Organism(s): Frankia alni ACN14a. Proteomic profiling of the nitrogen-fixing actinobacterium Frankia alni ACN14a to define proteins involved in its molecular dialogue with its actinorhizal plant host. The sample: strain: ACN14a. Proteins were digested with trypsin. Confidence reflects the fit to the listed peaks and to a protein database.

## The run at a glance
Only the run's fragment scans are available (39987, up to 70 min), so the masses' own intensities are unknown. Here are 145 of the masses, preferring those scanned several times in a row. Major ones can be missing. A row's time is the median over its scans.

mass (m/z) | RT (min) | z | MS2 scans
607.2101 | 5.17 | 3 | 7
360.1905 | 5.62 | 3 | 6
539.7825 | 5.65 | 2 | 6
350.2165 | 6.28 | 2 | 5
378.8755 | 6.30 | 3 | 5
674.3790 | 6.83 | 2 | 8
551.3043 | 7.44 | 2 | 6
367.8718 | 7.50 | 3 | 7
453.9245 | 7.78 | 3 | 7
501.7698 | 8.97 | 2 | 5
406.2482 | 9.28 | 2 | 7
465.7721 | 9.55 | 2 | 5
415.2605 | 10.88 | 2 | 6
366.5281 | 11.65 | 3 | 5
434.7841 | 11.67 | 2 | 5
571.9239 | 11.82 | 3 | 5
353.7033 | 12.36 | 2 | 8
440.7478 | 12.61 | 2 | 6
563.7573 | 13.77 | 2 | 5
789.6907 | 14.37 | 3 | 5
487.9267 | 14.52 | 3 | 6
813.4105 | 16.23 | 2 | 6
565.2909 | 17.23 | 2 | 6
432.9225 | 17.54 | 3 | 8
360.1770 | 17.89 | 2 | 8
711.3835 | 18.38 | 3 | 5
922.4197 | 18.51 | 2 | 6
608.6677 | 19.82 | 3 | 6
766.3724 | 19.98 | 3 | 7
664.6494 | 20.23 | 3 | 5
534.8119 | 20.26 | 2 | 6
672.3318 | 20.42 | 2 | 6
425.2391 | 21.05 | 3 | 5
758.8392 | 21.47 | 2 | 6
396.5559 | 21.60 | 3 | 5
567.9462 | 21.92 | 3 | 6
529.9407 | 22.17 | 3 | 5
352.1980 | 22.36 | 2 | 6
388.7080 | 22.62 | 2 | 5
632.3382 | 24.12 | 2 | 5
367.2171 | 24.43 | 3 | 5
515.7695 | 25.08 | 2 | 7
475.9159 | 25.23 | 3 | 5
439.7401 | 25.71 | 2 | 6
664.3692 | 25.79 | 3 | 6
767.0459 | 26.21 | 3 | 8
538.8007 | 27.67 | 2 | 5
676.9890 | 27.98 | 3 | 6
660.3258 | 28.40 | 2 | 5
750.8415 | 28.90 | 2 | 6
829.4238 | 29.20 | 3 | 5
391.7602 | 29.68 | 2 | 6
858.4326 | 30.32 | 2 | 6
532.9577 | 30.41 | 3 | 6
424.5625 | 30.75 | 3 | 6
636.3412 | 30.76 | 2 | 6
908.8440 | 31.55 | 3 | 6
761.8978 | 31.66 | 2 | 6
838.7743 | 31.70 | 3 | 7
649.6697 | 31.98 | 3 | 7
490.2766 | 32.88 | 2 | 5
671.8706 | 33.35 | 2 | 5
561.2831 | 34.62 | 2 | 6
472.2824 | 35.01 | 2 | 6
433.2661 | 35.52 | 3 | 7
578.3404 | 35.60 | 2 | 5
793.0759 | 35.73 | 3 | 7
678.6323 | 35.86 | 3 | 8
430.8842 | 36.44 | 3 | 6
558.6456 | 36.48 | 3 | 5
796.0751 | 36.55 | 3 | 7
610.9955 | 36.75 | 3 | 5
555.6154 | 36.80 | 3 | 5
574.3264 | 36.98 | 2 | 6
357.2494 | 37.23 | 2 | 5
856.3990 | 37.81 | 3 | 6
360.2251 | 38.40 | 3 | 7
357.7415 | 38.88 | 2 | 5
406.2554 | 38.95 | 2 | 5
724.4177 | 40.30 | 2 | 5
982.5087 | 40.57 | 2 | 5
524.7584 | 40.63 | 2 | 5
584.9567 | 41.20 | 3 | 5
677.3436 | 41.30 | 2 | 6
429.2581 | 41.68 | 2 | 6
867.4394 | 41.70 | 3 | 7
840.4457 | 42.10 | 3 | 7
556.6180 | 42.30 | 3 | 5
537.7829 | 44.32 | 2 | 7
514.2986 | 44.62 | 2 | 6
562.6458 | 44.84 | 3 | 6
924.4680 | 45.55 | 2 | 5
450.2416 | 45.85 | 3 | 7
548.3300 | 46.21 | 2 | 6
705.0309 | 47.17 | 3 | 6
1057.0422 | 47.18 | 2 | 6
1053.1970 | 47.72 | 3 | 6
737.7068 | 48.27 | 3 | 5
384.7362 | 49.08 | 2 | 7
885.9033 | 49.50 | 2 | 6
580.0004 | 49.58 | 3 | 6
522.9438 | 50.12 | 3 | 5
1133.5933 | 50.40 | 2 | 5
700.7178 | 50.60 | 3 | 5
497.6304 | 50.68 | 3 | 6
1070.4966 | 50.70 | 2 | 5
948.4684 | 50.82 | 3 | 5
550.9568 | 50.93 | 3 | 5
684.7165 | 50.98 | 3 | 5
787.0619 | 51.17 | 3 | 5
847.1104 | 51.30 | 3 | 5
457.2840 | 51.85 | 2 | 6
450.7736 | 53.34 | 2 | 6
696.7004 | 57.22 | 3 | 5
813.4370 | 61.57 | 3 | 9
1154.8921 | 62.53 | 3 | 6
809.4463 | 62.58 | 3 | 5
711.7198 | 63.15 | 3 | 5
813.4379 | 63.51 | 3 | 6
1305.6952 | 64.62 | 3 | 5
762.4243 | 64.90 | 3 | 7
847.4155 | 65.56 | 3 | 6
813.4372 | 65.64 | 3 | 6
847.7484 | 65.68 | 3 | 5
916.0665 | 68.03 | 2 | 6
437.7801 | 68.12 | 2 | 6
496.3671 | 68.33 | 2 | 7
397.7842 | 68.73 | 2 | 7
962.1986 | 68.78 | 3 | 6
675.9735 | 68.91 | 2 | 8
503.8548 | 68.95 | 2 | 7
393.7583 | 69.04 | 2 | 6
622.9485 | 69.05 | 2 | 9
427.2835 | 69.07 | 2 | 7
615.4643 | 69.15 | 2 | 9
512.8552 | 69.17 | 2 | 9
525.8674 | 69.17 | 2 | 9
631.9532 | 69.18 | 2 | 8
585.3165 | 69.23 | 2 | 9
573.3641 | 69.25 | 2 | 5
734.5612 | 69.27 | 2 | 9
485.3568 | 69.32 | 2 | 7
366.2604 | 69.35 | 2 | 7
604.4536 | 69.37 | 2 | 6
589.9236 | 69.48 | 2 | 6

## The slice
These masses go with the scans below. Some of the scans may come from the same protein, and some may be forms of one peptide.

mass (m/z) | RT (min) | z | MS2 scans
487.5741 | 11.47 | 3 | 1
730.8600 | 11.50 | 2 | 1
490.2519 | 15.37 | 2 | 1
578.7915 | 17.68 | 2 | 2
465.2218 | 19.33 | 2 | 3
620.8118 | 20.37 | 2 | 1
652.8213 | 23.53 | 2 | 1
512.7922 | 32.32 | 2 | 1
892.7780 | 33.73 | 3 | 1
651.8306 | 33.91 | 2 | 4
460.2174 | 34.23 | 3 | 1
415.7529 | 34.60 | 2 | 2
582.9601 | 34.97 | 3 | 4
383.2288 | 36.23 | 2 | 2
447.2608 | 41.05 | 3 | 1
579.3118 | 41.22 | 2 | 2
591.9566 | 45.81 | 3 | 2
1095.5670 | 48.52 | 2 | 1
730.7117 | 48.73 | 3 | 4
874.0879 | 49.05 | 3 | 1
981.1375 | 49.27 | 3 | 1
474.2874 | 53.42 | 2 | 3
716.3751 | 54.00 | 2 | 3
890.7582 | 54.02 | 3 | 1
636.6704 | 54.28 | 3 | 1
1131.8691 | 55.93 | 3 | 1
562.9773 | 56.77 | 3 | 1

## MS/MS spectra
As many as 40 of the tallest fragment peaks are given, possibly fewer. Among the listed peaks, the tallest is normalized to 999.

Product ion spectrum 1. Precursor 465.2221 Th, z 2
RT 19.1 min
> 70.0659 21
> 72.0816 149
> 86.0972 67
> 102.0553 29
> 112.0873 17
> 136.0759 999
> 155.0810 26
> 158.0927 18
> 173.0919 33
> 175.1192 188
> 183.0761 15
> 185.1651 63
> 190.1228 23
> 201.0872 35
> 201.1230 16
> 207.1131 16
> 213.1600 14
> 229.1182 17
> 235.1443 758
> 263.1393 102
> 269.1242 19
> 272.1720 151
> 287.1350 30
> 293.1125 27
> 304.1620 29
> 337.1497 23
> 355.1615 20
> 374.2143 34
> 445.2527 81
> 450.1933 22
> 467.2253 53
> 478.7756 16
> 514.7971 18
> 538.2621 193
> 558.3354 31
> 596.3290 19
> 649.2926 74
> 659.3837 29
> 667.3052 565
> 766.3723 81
Peak labels:
- 175.1192: y_1
- 304.1620: y_2
- 467.2253: y_3
- 538.2621: y_4
- 667.3052: y_5
- 766.3723: y_6
- 263.1393: b_2
- 158.0927: y_1-NH3
- 287.1350: y_2-NH3
- 649.2926: y_5-H2O
- 235.1443: a_2
- 173.0919: internal EA-CO
- 183.0761: internal EA-H2O
- 201.0872: internal EA
- 201.1230: internal VE-CO
- 229.1182: internal VE
- 293.1125: internal YE
- 72.0816: immonium V
- 102.0553: immonium E
- 112.0873: immonium R-NH3
- 136.0759: immonium Y
Peptide: YVEAYER
How sure: almost certain, 99%
Other contenders: none close
Protein: Phosphoribosylaminoimidazole-succinocarboxamide synthase (purC, Q0RB96)

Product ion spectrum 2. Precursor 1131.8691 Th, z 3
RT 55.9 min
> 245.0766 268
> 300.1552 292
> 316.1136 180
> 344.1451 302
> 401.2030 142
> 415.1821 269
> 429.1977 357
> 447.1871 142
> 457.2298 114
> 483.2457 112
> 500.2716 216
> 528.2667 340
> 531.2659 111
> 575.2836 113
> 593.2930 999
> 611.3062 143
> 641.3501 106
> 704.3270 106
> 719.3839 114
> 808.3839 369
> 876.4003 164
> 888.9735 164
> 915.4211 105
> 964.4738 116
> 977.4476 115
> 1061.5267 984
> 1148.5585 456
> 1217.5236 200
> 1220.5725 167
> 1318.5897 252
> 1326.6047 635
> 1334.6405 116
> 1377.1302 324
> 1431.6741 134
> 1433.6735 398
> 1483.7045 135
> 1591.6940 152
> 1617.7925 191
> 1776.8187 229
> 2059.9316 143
Peak labels:
- 593.2930: y_5
- 808.3839: y_7
- 964.4738: y_9
- 1061.5267: y_10
- 531.2659: y_10^2
- 1148.5585: y_11
- 1334.6405: y_12
- 1776.8187: y_16
- 1220.5725: y_21^2
- 1326.6047: y_23^2
- 1377.1302: y_24^2
- 1433.6735: y_25^2
- 300.1552: b_3
- 429.1977: b_4
- 528.2667: b_5
- 641.3501: b_6
- 1617.7925: b_14
- 575.2836: y_5-H2O
- 704.3270: y_6-NH3
- 401.2030: a_4
- 500.2716: a_5
- 245.0766: internal DE
- 316.1136: internal ADE
- 344.1451: internal DEV
- 415.1821: internal ADEV
- 447.1871: internal PSFD
- 457.2298: internal DEVL
Peptide: LADEVLTPDSSRFWPEDTWSPGVSQPSFDK
How sure: highly likely, 90%
Other contenders: none close
Protein: Phosphoribosylaminoimidazole-succinocarboxamide synthase (purC, Q0RB96)

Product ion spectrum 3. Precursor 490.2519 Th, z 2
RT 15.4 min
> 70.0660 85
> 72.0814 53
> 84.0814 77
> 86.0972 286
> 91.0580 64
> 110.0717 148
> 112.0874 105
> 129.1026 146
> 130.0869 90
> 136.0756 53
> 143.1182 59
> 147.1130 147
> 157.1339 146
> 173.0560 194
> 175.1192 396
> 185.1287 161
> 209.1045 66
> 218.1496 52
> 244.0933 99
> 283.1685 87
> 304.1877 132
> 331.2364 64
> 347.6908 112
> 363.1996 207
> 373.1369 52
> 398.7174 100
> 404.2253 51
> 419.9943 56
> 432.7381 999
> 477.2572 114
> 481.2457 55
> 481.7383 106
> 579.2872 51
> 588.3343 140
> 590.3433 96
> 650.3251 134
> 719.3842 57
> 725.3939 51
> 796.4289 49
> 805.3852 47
Peak labels:
- 175.1192: y_1
- 304.1877: y_4^2
- 404.2253: y_6^2
- 432.7381: y_7^2
- 173.0560: b_2
- 244.0933: b_3
- 373.1369: b_4
- 805.3852: b_7
- 477.2572: y_3-NH3
- 590.3433: y_4-NH3
- 719.3842: y_5-NH3
- 481.2457: precursor-H2O^2
- 481.7383: precursor-NH3^2
- 86.0972: immonium L/I
- 112.0874: immonium R-NH3
- 136.0756: immonium Y
Peptide: DGAEIYRR
How sure: almost certain, 99%
Other contenders: none close
Protein: Precorrin-8X methylmutase (Precorrin isomerase) (cobH, Q0RNA8)
Likely interfering peptide: IAAHAADLAK, 2+, precursor 490.78. Ions: y_1 147.1130, b_2 185.1287, y_2 218.1496, y_3 331.2364, y_6 588.3343, b_7 650.3251, y_7 725.3939, y_8 796.4289

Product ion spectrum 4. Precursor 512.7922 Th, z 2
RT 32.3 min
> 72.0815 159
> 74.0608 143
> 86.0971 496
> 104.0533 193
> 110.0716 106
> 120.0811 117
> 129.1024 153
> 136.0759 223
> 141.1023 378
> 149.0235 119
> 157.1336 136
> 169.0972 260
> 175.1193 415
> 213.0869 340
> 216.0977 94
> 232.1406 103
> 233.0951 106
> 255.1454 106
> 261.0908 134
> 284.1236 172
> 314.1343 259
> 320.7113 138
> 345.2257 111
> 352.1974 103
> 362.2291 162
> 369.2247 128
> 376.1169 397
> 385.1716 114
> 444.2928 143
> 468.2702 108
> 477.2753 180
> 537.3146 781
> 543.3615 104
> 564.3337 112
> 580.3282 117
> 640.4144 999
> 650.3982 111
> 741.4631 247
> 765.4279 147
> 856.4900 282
Peak labels:
- 175.1193: y_1
- 232.1406: y_2
- 345.2257: y_3
- 444.2928: y_4
- 543.3615: y_5
- 640.4144: y_6
- 320.7113: y_6^2
- 741.4631: y_7
- 856.4900: y_8
- 477.2753: y_9^2
- 169.0972: b_2
- 284.1236: b_3
- 385.1716: b_4
- 362.2291: y_7-H2O^2
- 468.2702: y_9-H2O^2
- 141.1023: a_2
- 213.0869: internal PD
- 314.1343: internal PDT
- 72.0815: immonium V
- 74.0608: immonium T
- 86.0971: immonium L/I
Peptide: APDTPVVIGR
How sure: almost certain, 99%
Other contenders: none close
Protein: Cobalamin biosynthesis protein COBIJ (cobI, Q0RNA7)

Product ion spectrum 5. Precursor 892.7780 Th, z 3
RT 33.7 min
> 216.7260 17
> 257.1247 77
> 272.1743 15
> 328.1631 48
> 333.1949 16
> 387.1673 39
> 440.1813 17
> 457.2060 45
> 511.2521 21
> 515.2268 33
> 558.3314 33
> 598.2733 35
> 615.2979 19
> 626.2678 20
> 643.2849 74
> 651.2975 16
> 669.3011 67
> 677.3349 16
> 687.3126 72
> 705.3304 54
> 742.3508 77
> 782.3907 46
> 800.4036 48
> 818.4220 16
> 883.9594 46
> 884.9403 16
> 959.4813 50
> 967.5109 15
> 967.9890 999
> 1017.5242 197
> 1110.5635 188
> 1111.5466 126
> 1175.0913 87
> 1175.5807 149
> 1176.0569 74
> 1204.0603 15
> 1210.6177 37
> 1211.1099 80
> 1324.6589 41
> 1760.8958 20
Peak labels:
- 1324.6589: y_14
- 967.9890: y_21^2
- 1017.5242: y_22^2
- 1110.5635: y_23^2
- 1175.0913: y_24^2
- 1210.6177: y_25^2
- 257.1247: b_3
- 328.1631: b_4
- 457.2060: b_5
- 643.2849: b_6
- 742.3508: b_7
- 959.4813: y_21-NH3^2
- 440.1813: b_5-NH3
- 800.4036: b_17-H2O^2
- 387.1673: internal AEW
- 515.2268: internal QAEW
- 1211.1099: y_25^2 13C
Peptide: AGQAEWVPAGAASRPAPSPSAPAGTTDR
How sure: highly likely, 90%
Other contenders: none close
Protein: Cobalamin biosynthesis protein COBIJ (cobI, Q0RNA7)

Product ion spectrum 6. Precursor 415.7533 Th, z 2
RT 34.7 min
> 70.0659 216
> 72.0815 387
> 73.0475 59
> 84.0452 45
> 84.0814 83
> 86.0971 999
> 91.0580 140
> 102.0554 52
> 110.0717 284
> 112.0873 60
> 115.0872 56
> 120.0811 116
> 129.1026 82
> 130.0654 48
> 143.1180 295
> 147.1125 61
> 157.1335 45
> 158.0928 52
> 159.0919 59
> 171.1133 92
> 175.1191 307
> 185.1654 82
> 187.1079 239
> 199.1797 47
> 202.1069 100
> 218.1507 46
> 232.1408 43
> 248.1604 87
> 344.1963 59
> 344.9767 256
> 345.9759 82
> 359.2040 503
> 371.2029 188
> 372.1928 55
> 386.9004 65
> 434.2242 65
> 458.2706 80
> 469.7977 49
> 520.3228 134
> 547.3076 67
Peak labels:
- 147.1125: y_1
- 248.1604: y_2
- 434.2242: y_4
- 547.3076: y_5
- 171.1133: b_2
- 129.1026: y_1-H2O
- 143.1180: a_2
- 84.0814: immonium K-NH3
- 86.0971: immonium L/I
Peptide: GILLADTK
How sure: almost certain, 99%
Other contenders: none close
Protein: Phosphoribosylaminoimidazole-succinocarboxamide synthase (purC, Q0RB96)

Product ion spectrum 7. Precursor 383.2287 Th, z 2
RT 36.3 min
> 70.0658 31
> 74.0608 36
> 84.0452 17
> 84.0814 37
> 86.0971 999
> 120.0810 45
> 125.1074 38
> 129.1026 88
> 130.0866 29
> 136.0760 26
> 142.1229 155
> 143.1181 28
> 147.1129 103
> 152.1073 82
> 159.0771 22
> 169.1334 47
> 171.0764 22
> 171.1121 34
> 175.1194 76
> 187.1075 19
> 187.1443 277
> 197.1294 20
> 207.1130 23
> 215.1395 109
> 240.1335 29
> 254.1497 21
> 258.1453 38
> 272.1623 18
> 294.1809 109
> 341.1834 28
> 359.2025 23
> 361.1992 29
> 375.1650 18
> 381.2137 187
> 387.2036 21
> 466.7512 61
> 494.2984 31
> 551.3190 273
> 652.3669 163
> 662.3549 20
Peak labels:
- 147.1129: y_1
- 294.1809: y_2
- 381.2137: y_3
- 494.2984: y_4
- 551.3190: y_5
- 652.3669: y_6
- 215.1395: b_2
- 272.1623: b_3
- 129.1026: y_1-H2O
- 130.0866: y_1-NH3
- 197.1294: b_2-H2O
- 254.1497: b_3-H2O
- 187.1443: a_2
- 143.1181: internal GI-CO
- 159.0771: internal TG
- 171.1121: internal GI
- 240.1335: internal GIS-H2O
- 258.1453: internal GIS
- 74.0608: immonium T
- 84.0814: immonium K-NH3
- 86.0971: immonium L/I
- 120.0810: immonium F
Peptide: LTGISFK
How sure: almost certain, 99%
Other contenders: none close
Protein: Phosphoribosylaminoimidazole-succinocarboxamide synthase (purC, Q0RB96)

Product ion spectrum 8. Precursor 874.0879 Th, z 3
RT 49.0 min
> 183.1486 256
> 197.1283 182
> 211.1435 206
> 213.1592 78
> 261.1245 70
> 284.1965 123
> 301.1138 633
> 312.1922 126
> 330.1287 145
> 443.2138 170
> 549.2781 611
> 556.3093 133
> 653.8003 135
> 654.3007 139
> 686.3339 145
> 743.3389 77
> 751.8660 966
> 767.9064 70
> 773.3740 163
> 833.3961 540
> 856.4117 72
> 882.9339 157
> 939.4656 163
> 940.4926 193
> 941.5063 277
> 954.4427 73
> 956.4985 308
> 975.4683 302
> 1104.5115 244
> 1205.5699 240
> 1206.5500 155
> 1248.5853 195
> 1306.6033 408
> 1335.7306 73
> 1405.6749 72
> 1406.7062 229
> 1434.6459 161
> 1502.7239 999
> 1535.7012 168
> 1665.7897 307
Peak labels:
- 549.2781: y_5
- 686.3339: y_6
- 773.3740: y_7
- 975.4683: y_9
- 1104.5115: y_10
- 1205.5699: y_11
- 1306.6033: y_12
- 653.8003: y_12^2
- 1405.6749: y_13
- 1502.7239: y_14
- 751.8660: y_14^2
- 1665.7897: y_15
- 833.3961: y_15^2
- 882.9339: y_16^2
- 939.4656: y_17^2
- 301.1138: b_3
- 856.4117: b_8
- 197.1283: internal PV
- 213.1592: internal LV
- 261.1245: internal YP
- 284.1965: internal ALV
- 330.1287: internal EEA
- 443.2138: internal IEEA
- 654.3007: y_12^2 13C
Peptide: GDQIEEALVYPVTTETTSHPGGYR
How sure: almost certain, 99%
Other contenders: none close
Protein: Cobalamin biosynthesis protein COBIJ (cobI, Q0RNA7)

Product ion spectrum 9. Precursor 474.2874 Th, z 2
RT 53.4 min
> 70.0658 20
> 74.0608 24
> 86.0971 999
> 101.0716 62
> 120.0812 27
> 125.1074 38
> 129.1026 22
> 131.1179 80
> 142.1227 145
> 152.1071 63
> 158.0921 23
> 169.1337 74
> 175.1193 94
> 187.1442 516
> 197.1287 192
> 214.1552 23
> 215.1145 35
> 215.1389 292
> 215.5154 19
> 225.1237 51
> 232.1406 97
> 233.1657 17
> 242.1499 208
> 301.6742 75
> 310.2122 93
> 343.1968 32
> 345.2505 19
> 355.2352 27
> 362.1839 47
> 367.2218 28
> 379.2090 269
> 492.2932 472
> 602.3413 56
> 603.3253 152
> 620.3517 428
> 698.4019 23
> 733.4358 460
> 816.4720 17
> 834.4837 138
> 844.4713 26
Peak labels:
- 175.1193: y_1
- 232.1406: y_2
- 379.2090: y_3
- 492.2932: y_4
- 620.3517: y_5
- 733.4358: y_6
- 367.2218: y_6^2
- 834.4837: y_7
- 215.1389: b_2
- 158.0921: y_1-NH3
- 215.1145: y_2-NH3
- 362.1839: y_3-NH3
- 603.3253: y_5-NH3
- 816.4720: y_7-H2O
- 197.1287: b_2-H2O
- 310.2122: b_3-H2O
- 187.1442: a_2
- 214.1552: internal LQ-CO
- 242.1499: internal LQ
- 343.1968: internal TLQ
- 355.2352: internal LQI
- 74.0608: immonium T
- 86.0971: immonium L/I
- 101.0716: immonium Q
- 120.0812: immonium F
Peptide: LTLQIFGR
How sure: almost certain, 99%
Other contenders: none close
Protein: Phosphoribosylaminoimidazole-succinocarboxamide synthase (purC, Q0RB96)

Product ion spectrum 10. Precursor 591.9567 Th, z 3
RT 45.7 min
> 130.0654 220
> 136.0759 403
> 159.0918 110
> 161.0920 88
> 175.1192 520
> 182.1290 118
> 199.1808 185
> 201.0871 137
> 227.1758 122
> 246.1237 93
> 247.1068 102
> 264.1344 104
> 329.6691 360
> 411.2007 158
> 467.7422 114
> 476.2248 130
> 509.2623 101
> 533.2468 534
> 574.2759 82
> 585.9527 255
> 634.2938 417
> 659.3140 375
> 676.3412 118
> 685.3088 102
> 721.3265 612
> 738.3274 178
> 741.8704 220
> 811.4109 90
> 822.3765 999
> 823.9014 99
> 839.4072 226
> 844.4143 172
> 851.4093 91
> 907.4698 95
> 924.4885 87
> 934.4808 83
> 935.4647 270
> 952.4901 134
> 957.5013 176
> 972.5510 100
Peak labels:
- 175.1192: y_1
- 476.2248: y_3
- 533.2468: y_4
- 634.2938: y_5
- 721.3265: y_6
- 822.3765: y_7
- 935.4647: y_8
- 741.8704: y_12^2
- 676.3412: b_5
- 839.4072: b_6
- 952.4901: b_7
- 659.3140: b_5-NH3
- 329.6691: b_5-H2O^2
- 411.2007: b_6-H2O^2
- 934.4808: b_7-H2O
- 467.7422: b_7-H2O^2
- 264.1344: a_2
- 811.4109: a_6
- 924.4885: a_7
- 585.9527: precursor-H2O^3
- 136.0759: immonium Y
- 159.0918: immonium W
Peptide: QYIRDYLTSTGWDR
How sure: almost certain, 99%
Other contenders: none close
Protein: Phosphoribosylaminoimidazole-succinocarboxamide synthase (purC, Q0RB96)

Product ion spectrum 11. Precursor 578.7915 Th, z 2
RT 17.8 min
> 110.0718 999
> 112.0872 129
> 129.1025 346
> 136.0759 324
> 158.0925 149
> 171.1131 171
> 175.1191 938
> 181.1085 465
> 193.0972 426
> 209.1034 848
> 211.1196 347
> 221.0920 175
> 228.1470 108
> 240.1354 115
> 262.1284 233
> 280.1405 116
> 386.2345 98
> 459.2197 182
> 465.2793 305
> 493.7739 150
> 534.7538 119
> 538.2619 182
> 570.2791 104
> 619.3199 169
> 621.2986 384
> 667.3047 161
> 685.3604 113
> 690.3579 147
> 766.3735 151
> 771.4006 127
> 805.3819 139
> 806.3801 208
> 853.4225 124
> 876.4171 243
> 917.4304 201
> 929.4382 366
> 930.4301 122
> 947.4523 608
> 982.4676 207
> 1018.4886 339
Compared with scan 1, this peptide measures about 227.14 Da heavier. Shared peaks include scan 1's y_1, y_4, y_5 and y_6.
Peak labels:
- 175.1191: y_1
- 538.2619: y_4
- 667.3047: y_5
- 766.3735: y_6
- 929.4382: y_7
- 228.1470: b_2
- 619.3199: b_5
- 690.3579: b_6
- 853.4225: b_7
- 982.4676: b_8
- 158.0925: y_1-NH3
- 211.1196: b_2-NH3
- 570.2791: precursor-NH3^2
- 112.0872: immonium R-NH3
- 136.0759: immonium Y
Peptide: ARYVEAYER
How sure: almost certain, 99%
Other contenders: none close
Protein: Phosphoribosylaminoimidazole-succinocarboxamide synthase (purC, Q0RB96)

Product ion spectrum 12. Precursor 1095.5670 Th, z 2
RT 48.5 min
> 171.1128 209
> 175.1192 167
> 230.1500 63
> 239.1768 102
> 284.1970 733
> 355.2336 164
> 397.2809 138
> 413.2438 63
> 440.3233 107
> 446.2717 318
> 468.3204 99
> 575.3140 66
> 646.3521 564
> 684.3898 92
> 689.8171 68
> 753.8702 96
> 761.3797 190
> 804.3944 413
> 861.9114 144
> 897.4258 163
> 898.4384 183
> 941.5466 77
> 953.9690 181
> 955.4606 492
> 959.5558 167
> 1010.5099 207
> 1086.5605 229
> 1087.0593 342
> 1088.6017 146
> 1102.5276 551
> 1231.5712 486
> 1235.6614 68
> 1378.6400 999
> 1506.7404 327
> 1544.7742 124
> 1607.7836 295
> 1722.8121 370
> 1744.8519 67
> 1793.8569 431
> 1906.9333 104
Compared with scan 6, this peptide measures about 1359.63 Da heavier. Recurring here: scan 6's b_2. Moved by the same mass: that scan's y_1 to 1506.7404 (y_13 here), y_2 to 1607.7836 (y_14 here), y_4 to 1793.8569 (y_16 here), y_5 to 1906.9333 (y_17 here).
Peak labels:
- 175.1192: y_1
- 446.2717: y_4
- 575.3140: y_5
- 646.3521: y_6
- 761.3797: y_7
- 898.4384: y_8
- 955.4606: y_9
- 1102.5276: y_10
- 1231.5712: y_11
- 1378.6400: y_12
- 689.8171: y_12^2
- 1506.7404: y_13
- 753.8702: y_13^2
- 1607.7836: y_14
- 804.3944: y_14^2
- 1722.8121: y_15
- 861.9114: y_15^2
- 1793.8569: y_16
- 897.4258: y_16^2
- 1906.9333: y_17
- 953.9690: y_17^2
- 1010.5099: y_18^2
- 171.1128: b_2
- 284.1970: b_3
- 397.2809: b_4
- 468.3204: b_5
- 684.3898: b_7
- 959.5558: b_9
- 1088.6017: b_10
- 1235.6614: b_11
- 1544.7742: b_14
- 1744.8519: b_16
- 941.5466: b_9-H2O
- 440.3233: a_5
- 1086.5605: precursor-H2O^2
- 1087.0593: precursor-NH3^2
- 230.1500: internal TK
Peptide: GILLADTKFEFGHDAEGTLR
How sure: almost certain, 99%
Other contenders: none close
Protein: Phosphoribosylaminoimidazole-succinocarboxamide synthase (purC, Q0RB96)

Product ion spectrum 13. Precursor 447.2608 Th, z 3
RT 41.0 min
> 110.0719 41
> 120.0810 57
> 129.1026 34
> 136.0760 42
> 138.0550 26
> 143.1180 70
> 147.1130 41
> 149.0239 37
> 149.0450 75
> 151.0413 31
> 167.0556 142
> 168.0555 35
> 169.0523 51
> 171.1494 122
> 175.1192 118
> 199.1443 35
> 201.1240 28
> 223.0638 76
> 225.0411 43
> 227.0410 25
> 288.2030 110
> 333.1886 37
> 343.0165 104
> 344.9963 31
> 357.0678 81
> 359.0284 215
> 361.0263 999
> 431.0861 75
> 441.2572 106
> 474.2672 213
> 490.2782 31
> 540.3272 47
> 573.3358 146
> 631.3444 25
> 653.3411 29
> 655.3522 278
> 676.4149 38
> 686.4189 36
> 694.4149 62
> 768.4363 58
Peak labels:
- 175.1192: y_1
- 333.1886: y_3
- 631.3444: y_6
- 199.1443: b_2
- 171.1494: a_2
- 441.2572: precursor-H2O^3
Peptide: VVPGLTAAQAVASR
How sure: highly likely, 90%
Other contenders: none close
Protein: Cobalamin biosynthesis protein COBIJ (cobI, Q0RNA7)

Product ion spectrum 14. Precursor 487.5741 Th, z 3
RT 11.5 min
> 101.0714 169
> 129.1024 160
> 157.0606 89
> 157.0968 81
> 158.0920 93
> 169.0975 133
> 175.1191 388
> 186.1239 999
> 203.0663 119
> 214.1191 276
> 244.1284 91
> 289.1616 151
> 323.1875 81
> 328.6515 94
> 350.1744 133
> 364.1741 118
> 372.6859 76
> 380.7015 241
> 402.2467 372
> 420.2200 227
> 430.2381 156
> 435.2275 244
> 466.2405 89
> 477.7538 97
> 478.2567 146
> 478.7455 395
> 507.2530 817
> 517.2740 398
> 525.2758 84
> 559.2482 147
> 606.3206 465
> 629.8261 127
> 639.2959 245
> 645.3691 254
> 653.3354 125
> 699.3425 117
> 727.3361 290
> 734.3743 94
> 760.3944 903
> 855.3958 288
Peak labels:
- 175.1191: y_1
- 420.2200: y_4
- 507.2530: y_5
- 606.3206: y_6
- 734.3743: y_7
- 629.8261: y_12^2
- 203.0663: b_2
- 559.2482: b_5
- 328.6515: b_6^2
- 727.3361: b_7
- 364.1741: b_7^2
- 855.3958: b_8
- 158.0920: y_1-NH3
- 699.3425: a_7
- 101.0714: immonium Q
Peptide: SDAREPAQVSSTGR
How sure: almost certain, 99%
Other contenders: none close
Protein: Cobalamin biosynthesis protein COBIJ (cobI, Q0RNA7)
Likely interfering peptide: NVDKDLGGR, 2+, precursor 487.26. Ions: b_2 214.1191, y_3 289.1616, y_4 402.2467, y_5 517.2740, y_6 645.3691, y_7 760.3944

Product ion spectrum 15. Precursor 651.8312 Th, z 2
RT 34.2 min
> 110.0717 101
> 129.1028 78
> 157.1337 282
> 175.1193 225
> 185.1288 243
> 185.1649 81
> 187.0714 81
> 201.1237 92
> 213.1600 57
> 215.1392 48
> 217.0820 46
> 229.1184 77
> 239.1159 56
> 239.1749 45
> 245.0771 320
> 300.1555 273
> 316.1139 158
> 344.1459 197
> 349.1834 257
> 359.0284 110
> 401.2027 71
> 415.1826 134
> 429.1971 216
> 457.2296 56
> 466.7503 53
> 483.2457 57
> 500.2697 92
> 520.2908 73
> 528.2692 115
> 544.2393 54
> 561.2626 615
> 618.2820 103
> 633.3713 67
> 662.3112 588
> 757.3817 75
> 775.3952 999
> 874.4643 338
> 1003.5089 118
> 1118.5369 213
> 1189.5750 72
Against scan 2, this peptide measures about 2090.94 Da lighter. The peaks in common include scan 2's b_3, b_4 and b_5.
Peak labels:
- 175.1193: y_1
- 349.1834: y_3
- 561.2626: y_5
- 662.3112: y_6
- 775.3952: y_7
- 874.4643: y_8
- 1003.5089: y_9
- 1118.5369: y_10
- 1189.5750: y_11
- 185.1288: b_2
- 300.1555: b_3
- 429.1971: b_4
- 528.2692: b_5
- 544.2393: y_5-NH3
- 757.3817: y_7-H2O
- 157.1337: a_2
- 401.2027: a_4
- 500.2697: a_5
- 185.1649: internal VL-CO
- 187.0714: internal AD
- 201.1237: internal EV-CO
- 213.1600: internal VL
- 215.1392: internal LT
- 217.0820: internal DE-CO
- 229.1184: internal EV
- 245.0771: internal DE
- 316.1139: internal ADE
- 344.1459: internal DEV
- 415.1826: internal ADEV
- 457.2296: internal DEVL
Peptide: LADEVLTPDSSR
How sure: almost certain, 99%
Other contenders: none close
Protein: Phosphoribosylaminoimidazole-succinocarboxamide synthase (purC, Q0RB96)

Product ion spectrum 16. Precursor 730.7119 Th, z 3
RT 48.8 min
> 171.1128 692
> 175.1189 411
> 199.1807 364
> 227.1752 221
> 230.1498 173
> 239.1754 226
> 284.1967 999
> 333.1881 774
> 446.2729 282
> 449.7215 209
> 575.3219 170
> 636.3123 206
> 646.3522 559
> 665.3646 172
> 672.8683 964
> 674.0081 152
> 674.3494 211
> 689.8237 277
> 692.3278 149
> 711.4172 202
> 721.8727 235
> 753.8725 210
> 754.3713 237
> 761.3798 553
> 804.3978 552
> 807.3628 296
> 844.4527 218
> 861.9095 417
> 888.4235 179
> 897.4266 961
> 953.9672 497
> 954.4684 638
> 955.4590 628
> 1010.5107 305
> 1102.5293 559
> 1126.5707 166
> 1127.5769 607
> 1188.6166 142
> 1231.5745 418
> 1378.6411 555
Same neutral mass as scan 12, in a different charge state and at about the same time. Recurring here: that scan's y_12, y_12^2, y_13^2, y_14^2, y_15^2, y_16^2, y_17^2 and y_18^2.
Peak labels:
- 175.1189: y_1
- 446.2729: y_4
- 646.3522: y_6
- 761.3798: y_7
- 449.7215: y_8^2
- 955.4590: y_9
- 1102.5293: y_10
- 1231.5745: y_11
- 1378.6411: y_12
- 689.8237: y_12^2
- 753.8725: y_13^2
- 804.3978: y_14^2
- 861.9095: y_15^2
- 897.4266: y_16^2
- 953.9672: y_17^2
- 636.3123: y_17^3
- 1010.5107: y_18^2
- 674.0081: y_18^3
- 171.1128: b_2
- 284.1967: b_3
- 888.4235: y_16-H2O^2
- 199.1807: internal IL-CO
- 227.1752: internal IL
- 230.1498: internal TK
- 754.3713: y_13^2 13C
- 954.4684: y_17^2 13C
Peptide: GILLADTKFEFGHDAEGTLR
How sure: almost certain, 99%
Other contenders: none close
Protein: Phosphoribosylaminoimidazole-succinocarboxamide synthase (purC, Q0RB96)

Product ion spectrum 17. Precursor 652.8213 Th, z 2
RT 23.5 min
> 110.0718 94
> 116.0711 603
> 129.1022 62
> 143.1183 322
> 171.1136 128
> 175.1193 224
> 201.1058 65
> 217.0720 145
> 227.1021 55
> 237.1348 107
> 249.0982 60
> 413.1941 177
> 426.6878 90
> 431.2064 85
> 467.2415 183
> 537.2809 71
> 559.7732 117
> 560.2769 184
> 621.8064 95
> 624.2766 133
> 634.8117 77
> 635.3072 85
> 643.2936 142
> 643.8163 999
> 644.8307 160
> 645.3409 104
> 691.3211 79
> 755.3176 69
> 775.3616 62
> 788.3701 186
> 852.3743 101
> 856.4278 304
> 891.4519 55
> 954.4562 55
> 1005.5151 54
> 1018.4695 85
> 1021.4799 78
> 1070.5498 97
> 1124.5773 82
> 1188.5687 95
Peak labels: none
Peptide: unidentified

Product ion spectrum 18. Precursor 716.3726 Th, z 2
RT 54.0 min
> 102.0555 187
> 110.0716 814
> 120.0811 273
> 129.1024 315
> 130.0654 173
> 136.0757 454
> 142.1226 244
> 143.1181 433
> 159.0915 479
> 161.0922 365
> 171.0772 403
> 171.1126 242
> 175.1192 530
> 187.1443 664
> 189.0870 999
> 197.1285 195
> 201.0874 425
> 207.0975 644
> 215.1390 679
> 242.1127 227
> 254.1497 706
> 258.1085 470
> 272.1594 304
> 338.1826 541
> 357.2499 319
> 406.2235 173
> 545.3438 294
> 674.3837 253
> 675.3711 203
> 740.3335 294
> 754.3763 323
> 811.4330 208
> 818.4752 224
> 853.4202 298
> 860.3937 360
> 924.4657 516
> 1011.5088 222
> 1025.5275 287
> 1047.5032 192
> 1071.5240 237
Relative to scan 7, this peptide measures about 666.29 Da heavier. The peaks in common include scan 7's b_2 and b_3. Moved by the same mass: scan 7's y_3 to 1047.5032 (y_9 here).
Peak labels:
- 207.0975: y_2
- 1047.5032: y_9
- 215.1390: b_2
- 272.1594: b_3
- 1025.5275: b_9
- 189.0870: y_2-H2O
- 197.1285: b_2-H2O
- 254.1497: b_3-H2O
- 187.1443: a_2
- 120.0811: immonium F
- 136.0757: immonium Y
Peptide: LTGISFKDYLSTS
How sure: highly likely, 90%
Other contenders: none close
Protein: Phosphoribosylaminoimidazole-succinocarboxamide synthase (purC, Q0RB96)

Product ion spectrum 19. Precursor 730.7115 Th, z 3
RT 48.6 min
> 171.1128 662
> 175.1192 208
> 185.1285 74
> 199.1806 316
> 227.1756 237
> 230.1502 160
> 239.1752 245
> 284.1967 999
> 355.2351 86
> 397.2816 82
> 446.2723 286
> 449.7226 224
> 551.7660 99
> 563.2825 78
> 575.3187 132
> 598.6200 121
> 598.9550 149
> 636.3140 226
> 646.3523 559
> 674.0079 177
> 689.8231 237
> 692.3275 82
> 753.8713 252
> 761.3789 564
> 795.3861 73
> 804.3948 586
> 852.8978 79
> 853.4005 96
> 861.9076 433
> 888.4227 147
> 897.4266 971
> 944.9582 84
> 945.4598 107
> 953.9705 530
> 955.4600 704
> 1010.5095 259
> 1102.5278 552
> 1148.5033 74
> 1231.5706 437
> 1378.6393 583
The same precursor as scan 16 and at about the same time. Shared peaks include that scan's y_13^2, y_14^2, y_15^2, y_16^2, y_17^2, y_17^3, y_18^2 and y_18^3.
Peak labels:
- 175.1192: y_1
- 446.2723: y_4
- 575.3187: y_5
- 646.3523: y_6
- 761.3789: y_7
- 449.7226: y_8^2
- 955.4600: y_9
- 1102.5278: y_10
- 551.7660: y_10^2
- 1231.5706: y_11
- 1378.6393: y_12
- 689.8231: y_12^2
- 753.8713: y_13^2
- 804.3948: y_14^2
- 861.9076: y_15^2
- 897.4266: y_16^2
- 953.9705: y_17^2
- 636.3140: y_17^3
- 1010.5095: y_18^2
- 674.0079: y_18^3
- 171.1128: b_2
- 284.1967: b_3
- 397.2816: b_4
- 795.3861: y_14-H2O^2
- 852.8978: y_15-H2O^2
- 853.4005: y_15-NH3^2
- 888.4227: y_16-H2O^2
- 944.9582: y_17-H2O^2
- 945.4598: y_17-NH3^2
- 185.1285: internal LA
- 199.1806: internal IL-CO
- 227.1756: internal IL
- 230.1502: internal TK
Peptide: GILLADTKFEFGHDAEGTLR
How sure: almost certain, 99%
Other contenders: none close
Protein: Phosphoribosylaminoimidazole-succinocarboxamide synthase (purC, Q0RB96)

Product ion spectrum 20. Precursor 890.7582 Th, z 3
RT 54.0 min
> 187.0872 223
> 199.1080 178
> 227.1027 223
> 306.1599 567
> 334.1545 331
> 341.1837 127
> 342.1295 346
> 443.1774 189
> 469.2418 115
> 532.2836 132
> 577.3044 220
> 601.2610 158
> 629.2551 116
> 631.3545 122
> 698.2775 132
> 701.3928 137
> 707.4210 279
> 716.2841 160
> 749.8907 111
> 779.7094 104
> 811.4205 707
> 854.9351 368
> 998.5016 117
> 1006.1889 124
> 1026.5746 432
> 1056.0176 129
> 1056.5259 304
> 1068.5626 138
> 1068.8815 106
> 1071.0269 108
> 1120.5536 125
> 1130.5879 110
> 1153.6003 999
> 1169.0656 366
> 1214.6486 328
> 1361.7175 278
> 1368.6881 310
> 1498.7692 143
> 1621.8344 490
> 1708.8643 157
Peak labels:
- 707.4210: y_5
- 1153.6003: y_9
- 577.3044: y_9^2
- 1368.6881: y_11
- 1621.8344: y_14
- 811.4205: y_14^2
- 1708.8643: y_15
- 854.9351: y_15^2
- 998.5016: y_17^2
- 1056.0176: y_18^2
- 1169.0656: y_20^2
- 779.7094: y_20^3
- 334.1545: b_2
- 306.1599: a_2
- 199.1080: internal PE-CO
- 227.1027: internal PE
- 341.1837: internal SPGV
- 342.1295: internal PED
- 443.1774: internal PEDT
- 469.2418: internal PGVSQ
- 629.2551: internal PEDTW
- 716.2841: internal PEDTWS
- 1056.5259: y_18^2 13C
Peptide: FWPEDTWSPGVSQPSFDKQYIR
How sure: highly likely, 90%
Other contenders: none close
Protein: Phosphoribosylaminoimidazole-succinocarboxamide synthase (purC, Q0RB96)

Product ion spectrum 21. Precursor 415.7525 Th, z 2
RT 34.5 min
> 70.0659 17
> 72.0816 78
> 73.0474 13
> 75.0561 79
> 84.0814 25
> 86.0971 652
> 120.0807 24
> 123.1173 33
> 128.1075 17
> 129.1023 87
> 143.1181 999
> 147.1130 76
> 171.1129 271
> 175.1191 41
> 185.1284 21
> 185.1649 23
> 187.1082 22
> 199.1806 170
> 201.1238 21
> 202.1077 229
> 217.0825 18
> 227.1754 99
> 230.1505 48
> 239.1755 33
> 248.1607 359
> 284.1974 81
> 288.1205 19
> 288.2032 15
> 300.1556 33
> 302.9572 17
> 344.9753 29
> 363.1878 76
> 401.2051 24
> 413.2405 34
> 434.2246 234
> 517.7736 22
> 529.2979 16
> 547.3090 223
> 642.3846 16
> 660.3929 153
The same precursor as scan 6 and at about the same time. Shared peaks include that scan's b_2, y_1, y_2, y_4 and y_5.
Peak labels:
- 147.1130: y_1
- 248.1607: y_2
- 363.1878: y_3
- 434.2246: y_4
- 547.3090: y_5
- 660.3929: y_6
- 171.1129: b_2
- 284.1974: b_3
- 129.1023: y_1-H2O
- 230.1505: y_2-H2O
- 529.2979: y_5-H2O
- 642.3846: y_6-H2O
- 143.1181: a_2
- 185.1284: internal LA
- 199.1806: internal IL-CO
- 217.0825: internal DT
- 227.1754: internal IL
- 288.1205: internal ADT
- 300.1556: internal LAD
- 401.2051: internal LADT
- 413.2405: internal LLAD
- 84.0814: immonium K-NH3
- 86.0971: immonium L/I
Peptide: GILLADTK
How sure: almost certain, 99%
Other contenders: none close
Protein: Phosphoribosylaminoimidazole-succinocarboxamide synthase (purC, Q0RB96)

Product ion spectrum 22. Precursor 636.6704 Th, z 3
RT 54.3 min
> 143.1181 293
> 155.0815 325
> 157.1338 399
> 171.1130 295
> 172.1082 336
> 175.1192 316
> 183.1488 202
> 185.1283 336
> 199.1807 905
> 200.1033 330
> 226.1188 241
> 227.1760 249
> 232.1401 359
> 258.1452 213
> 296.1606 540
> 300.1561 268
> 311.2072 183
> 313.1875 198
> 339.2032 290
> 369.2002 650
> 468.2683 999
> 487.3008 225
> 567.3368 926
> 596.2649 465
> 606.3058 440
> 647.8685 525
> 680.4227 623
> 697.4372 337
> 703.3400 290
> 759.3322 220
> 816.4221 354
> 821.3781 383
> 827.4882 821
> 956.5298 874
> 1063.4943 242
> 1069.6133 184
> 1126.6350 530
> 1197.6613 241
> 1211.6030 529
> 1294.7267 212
Peak labels:
- 175.1192: y_1
- 232.1401: y_2
- 369.2002: y_3
- 468.2683: y_4
- 567.3368: y_5
- 680.4227: y_6
- 827.4882: y_7
- 956.5298: y_8
- 1069.6133: y_9
- 1126.6350: y_10
- 1294.7267: y_12
- 647.8685: y_12^2
- 200.1033: b_2
- 313.1875: b_3
- 296.1606: b_3-NH3
- 596.2649: b_6-H2O
- 821.3781: b_9-H2O
- 172.1082: a_2
- 143.1181: internal GL-CO
- 157.1338: internal AL-CO
- 171.1130: internal GL
- 185.1283: internal AL
- 226.1188: internal PAG
- 300.1561: internal LAD
- 339.2032: internal PAGL
Peptide: QALADDPAGLEFLVVHGR
How sure: almost certain, 99%
Other contenders: none close
Protein: Precorrin-8X methylmutase (Precorrin isomerase) (cobH, Q0RNA8)

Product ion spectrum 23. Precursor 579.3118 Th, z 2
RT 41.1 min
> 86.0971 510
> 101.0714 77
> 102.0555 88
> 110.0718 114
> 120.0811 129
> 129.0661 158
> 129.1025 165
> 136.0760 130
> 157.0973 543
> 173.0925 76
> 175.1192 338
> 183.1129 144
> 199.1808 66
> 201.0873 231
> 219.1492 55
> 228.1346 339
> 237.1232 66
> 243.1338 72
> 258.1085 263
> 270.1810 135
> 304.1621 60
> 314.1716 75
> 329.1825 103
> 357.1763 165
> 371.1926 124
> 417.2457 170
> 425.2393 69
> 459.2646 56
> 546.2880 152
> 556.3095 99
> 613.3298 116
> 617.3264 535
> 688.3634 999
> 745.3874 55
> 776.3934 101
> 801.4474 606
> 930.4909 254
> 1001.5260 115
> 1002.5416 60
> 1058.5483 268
Peak labels:
- 175.1192: y_1
- 304.1621: y_2
- 417.2457: y_3
- 546.2880: y_4
- 617.3264: y_5
- 688.3634: y_6
- 801.4474: y_7
- 930.4909: y_8
- 1001.5260: y_9
- 1058.5483: y_10
- 157.0973: b_2
- 228.1346: b_3
- 357.1763: b_4
- 129.1025: a_2
- 329.1825: a_4
- 101.0714: internal GA-CO
- 129.0661: internal GA
- 173.0925: internal AE-CO
- 201.0873: internal AE
- 243.1338: internal EL
- 258.1085: internal GAE
- 314.1716: internal AEL
- 371.1926: internal GAEL
- 86.0971: immonium L/I
- 102.0555: immonium E
Peptide: VGAELAAELER
How sure: almost certain, 99%
Other contenders: none close
Protein: Phosphoribosylaminoimidazole-succinocarboxamide synthase (purC, Q0RB96)

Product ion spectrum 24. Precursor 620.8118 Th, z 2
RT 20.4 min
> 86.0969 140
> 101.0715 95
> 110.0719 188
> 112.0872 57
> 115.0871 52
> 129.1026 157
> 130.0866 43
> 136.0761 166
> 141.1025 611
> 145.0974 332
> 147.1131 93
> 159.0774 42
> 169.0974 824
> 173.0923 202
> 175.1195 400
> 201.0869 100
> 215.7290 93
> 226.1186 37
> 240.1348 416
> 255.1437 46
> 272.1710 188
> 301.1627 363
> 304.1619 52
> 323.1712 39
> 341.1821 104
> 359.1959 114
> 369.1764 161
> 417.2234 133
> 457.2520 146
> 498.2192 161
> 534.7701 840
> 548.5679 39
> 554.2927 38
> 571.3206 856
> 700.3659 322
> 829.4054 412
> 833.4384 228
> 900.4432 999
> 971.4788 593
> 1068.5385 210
Peak labels:
- 175.1195: y_1
- 304.1619: y_2
- 571.3206: y_5
- 700.3659: y_6
- 829.4054: y_7
- 900.4432: y_8
- 971.4788: y_9
- 1068.5385: y_10
- 534.7701: y_10^2
- 173.0923: b_2
- 341.1821: b_4
- 554.2927: y_5-NH3
- 323.1712: b_4-H2O
- 145.0974: a_2
- 141.1025: internal AP-CO
- 169.0974: internal AP
- 201.0869: internal AE
- 240.1348: internal APA
- 369.1764: internal PAAE
- 498.2192: internal PAAEE
- 112.0872: immonium R-NH3
Peptide: TAPAAEEPAVER
How sure: almost certain, 99%
Other contenders: none close
Protein: Cobalamin biosynthesis protein COBIJ (cobI, Q0RNA7)

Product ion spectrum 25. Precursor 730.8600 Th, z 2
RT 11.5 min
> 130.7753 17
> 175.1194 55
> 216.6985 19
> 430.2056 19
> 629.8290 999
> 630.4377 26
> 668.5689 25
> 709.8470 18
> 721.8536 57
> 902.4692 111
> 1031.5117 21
Peak labels:
- 175.1194: y_1
- 902.4692: y_9
- 1031.5117: y_10
- 629.8290: y_12^2
- 430.2056: b_4
- 721.8536: precursor-H2O^2
Peptide: SDAREPAQVSSTGR
How sure: highly likely, 90%
Other contenders: none close
Protein: Cobalamin biosynthesis protein COBIJ (cobI, Q0RNA7)

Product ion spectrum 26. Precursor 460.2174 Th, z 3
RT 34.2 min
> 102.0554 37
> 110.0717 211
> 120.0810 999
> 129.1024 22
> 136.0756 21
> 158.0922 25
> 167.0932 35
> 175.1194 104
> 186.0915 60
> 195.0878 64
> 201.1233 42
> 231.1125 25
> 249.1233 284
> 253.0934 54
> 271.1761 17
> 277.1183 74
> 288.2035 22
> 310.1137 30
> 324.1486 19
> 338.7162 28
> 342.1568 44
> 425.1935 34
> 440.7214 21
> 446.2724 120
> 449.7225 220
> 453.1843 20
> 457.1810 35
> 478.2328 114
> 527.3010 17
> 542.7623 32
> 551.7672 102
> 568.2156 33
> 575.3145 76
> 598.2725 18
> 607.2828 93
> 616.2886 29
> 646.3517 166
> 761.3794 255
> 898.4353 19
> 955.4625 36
Against scan 19, the neutral mass is about 811.48 Da lighter. Shared peaks include that scan's y_1, y_4, y_5, y_6, y_7, y_8^2, y_9 and y_10^2.
Peak labels:
- 175.1194: y_1
- 288.2035: y_2
- 446.2724: y_4
- 575.3145: y_5
- 646.3517: y_6
- 761.3794: y_7
- 898.4353: y_8
- 449.7225: y_8^2
- 955.4625: y_9
- 478.2328: y_9^2
- 551.7672: y_10^2
- 616.2886: y_11^2
- 277.1183: b_2
- 158.0922: y_1-NH3
- 271.1761: y_2-NH3
- 440.7214: y_8-H2O^2
- 542.7623: y_10-H2O^2
- 607.2828: y_11-H2O^2
- 249.1233: a_2
- 167.0932: internal GH-CO
- 195.0878: internal GH
- 253.0934: internal HD
- 310.1137: internal GHD
- 342.1568: internal FGH
- 457.1810: internal FGHD
- 102.0554: immonium E
- 110.0717: immonium H
- 120.0810: immonium F
Peptide: FEFGHDAEGTLR
How sure: almost certain, 99%
Other contenders: none close
Protein: Phosphoribosylaminoimidazole-succinocarboxamide synthase (purC, Q0RB96)

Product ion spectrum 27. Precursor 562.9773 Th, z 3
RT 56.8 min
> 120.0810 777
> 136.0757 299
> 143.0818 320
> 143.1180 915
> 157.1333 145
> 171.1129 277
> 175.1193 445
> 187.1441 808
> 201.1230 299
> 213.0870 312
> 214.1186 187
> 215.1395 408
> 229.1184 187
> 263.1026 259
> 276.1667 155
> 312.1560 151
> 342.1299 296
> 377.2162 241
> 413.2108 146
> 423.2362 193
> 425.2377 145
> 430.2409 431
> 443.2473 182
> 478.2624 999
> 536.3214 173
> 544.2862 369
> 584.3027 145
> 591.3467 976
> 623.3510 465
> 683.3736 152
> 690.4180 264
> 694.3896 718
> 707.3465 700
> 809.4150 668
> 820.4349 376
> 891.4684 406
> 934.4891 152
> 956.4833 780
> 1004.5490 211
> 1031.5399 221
Peak labels:
- 175.1193: y_1
- 430.2409: y_4
- 544.2862: y_5
- 707.3465: y_6
- 820.4349: y_7
- 891.4684: y_8
- 1004.5490: y_9
- 143.0818: b_2
- 214.1186: b_3
- 584.3027: b_7
- 683.3736: b_8
- 413.2108: y_4-NH3
- 136.0757: immonium Y
Peptide: AAAAADLVLAIYNPASR
How sure: almost certain, 99%
Other contenders: none close
Protein: Cobalamin biosynthesis protein COBIJ (cobI, Q0RNA7)

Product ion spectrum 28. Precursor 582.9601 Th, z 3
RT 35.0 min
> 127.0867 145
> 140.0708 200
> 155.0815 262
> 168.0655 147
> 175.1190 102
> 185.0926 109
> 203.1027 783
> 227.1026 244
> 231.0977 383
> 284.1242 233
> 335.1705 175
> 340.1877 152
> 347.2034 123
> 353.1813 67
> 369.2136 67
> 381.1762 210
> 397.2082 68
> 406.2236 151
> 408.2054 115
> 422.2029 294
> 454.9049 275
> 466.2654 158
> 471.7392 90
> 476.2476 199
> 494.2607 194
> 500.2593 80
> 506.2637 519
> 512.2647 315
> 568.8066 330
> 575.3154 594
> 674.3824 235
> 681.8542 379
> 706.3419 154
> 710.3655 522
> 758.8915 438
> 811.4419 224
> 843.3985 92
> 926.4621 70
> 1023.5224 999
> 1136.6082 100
Peak labels:
- 175.1190: y_1
- 347.2034: y_3
- 476.2476: y_4
- 575.3154: y_5
- 674.3824: y_6
- 811.4419: y_7
- 406.2236: y_7^2
- 926.4621: y_8
- 1023.5224: y_9
- 512.2647: y_9^2
- 1136.6082: y_10
- 568.8066: y_10^2
- 681.8542: y_12^2
- 710.3655: y_13^2
- 758.8915: y_14^2
- 506.2637: y_14^3
- 231.0977: b_2
- 706.3419: b_7-H2O
- 203.1027: a_2
- 127.0867: internal PG-CO
- 155.0815: internal PG
- 227.1026: internal EP
- 284.1242: internal EPG
- 340.1877: internal PEL
- 381.1762: internal EPGP
- 397.2082: internal GPEL
- 494.2607: internal PGPEL
Peptide: TEPGPELPDHVVEATR
How sure: almost certain, 99%
Other contenders: none close
Protein: Phosphoribosylaminoimidazole-succinocarboxamide synthase (purC, Q0RB96)

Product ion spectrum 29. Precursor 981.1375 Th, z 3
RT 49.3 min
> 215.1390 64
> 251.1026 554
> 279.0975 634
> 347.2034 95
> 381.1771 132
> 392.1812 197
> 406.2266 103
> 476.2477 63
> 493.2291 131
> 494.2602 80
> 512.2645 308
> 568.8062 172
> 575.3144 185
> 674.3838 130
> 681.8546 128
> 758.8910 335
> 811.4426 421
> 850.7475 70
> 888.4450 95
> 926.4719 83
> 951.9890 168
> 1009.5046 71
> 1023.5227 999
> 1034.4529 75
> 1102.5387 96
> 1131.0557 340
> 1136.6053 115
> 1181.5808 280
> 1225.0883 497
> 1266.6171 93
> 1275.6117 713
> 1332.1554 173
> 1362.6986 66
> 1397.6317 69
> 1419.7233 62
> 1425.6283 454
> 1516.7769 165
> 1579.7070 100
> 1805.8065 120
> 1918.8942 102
Relative to scan 28, the neutral mass is about 1194.53 Da heavier. Shared peaks include scan 28's y_7^2, y_8, y_9, y_9^2, y_10, y_10^2, y_12^2 and y_14^2. Shifted by that mass: scan 28's b_2 to 1425.6283 (b_12 here).
Peak labels:
- 347.2034: y_3
- 476.2477: y_4
- 575.3144: y_5
- 674.3838: y_6
- 811.4426: y_7
- 406.2266: y_7^2
- 926.4719: y_8
- 1023.5227: y_9
- 512.2645: y_9^2
- 1136.6053: y_10
- 568.8062: y_10^2
- 1362.6986: y_12
- 681.8546: y_12^2
- 1419.7233: y_13
- 1516.7769: y_14
- 758.8910: y_14^2
- 951.9890: y_17^2
- 1009.5046: y_18^2
- 1102.5387: y_19^2
- 1131.0557: y_20^2
- 1181.5808: y_21^2
- 1225.0883: y_22^2
- 1275.6117: y_23^2
- 850.7475: y_23^3
- 1332.1554: y_24^2
- 888.4450: y_24^3
- 279.0975: b_2
- 392.1812: b_3
- 493.2291: b_4
- 1425.6283: b_12
- 1579.7070: b_14
- 1805.8065: b_16
- 1918.8942: b_17
- 1266.6171: y_23-H2O^2
- 251.1026: a_2
- 1397.6317: a_12
- 215.1390: internal LT
- 381.1771: internal EPGP
- 494.2602: internal PGPEL
Peptide: DYLTSTGWDRTEPGPELPDHVVEATR
How sure: almost certain, 99%
Other contenders: none close
Protein: Phosphoribosylaminoimidazole-succinocarboxamide synthase (purC, Q0RB96)

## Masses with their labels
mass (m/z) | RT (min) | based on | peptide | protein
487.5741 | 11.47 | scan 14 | SDAREPAQVSSTGR | cobI
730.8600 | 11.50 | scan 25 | SDAREPAQVSSTGR | cobI
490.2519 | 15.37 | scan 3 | DGAEIYRR | cobH
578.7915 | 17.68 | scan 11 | ARYVEAYER | purC
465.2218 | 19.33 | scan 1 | YVEAYER | purC
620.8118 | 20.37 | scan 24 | TAPAAEEPAVER | cobI
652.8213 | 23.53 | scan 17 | no label | -
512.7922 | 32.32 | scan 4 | APDTPVVIGR | cobI
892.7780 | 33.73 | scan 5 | AGQAEWVPAGAASRPAPSPSAPAGTTDR | cobI
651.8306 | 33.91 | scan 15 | LADEVLTPDSSR | purC
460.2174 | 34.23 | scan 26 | FEFGHDAEGTLR | purC
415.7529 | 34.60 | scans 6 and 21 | GILLADTK | purC
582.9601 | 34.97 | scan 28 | TEPGPELPDHVVEATR | purC
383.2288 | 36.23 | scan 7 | LTGISFK | purC
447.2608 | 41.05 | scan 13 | VVPGLTAAQAVASR | cobI
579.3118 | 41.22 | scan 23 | VGAELAAELER | purC
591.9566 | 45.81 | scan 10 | QYIRDYLTSTGWDR | purC
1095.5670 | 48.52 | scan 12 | GILLADTKFEFGHDAEGTLR | purC
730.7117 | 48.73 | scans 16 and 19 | GILLADTKFEFGHDAEGTLR | purC
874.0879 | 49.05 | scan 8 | GDQIEEALVYPVTTETTSHPGGYR | cobI
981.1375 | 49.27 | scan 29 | DYLTSTGWDRTEPGPELPDHVVEATR | purC
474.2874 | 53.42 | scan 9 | LTLQIFGR | purC
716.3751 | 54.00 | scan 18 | LTGISFKDYLSTS | purC
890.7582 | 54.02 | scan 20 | FWPEDTWSPGVSQPSFDKQYIR | purC
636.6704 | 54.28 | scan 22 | QALADDPAGLEFLVVHGR | cobH
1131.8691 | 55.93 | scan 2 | LADEVLTPDSSRFWPEDTWSPGVSQPSFDK | purC
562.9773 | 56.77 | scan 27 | AAAAADLVLAIYNPASR | cobI

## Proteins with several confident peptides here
- Scans 1, 2, 6, 7, 9, 10, 11, 12, 15, 16, 18, 19, 20, 21, 23, 26, 28 and 29: 15 peptides of Phosphoribosylaminoimidazole-succinocarboxamide synthase (purC, Q0RB96). These scans cover residues 175-193 and 202-303 of its 303 residues.
- Scans 3 and 22: 2 peptides of Precorrin-8X methylmutase (Precorrin isomerase) (cobH, Q0RNA8). These scans cover residues 12-19 and 177-194 of its 213 residues.
- Scans 4, 5, 8, 13, 14, 24, 25 and 27: 7 peptides of Cobalamin biosynthesis protein COBIJ (cobI, Q0RNA7). These scans cover residues 2-15, 65-88, 260-299, 417-430, 460-476 and 494-503 of its 559 residues.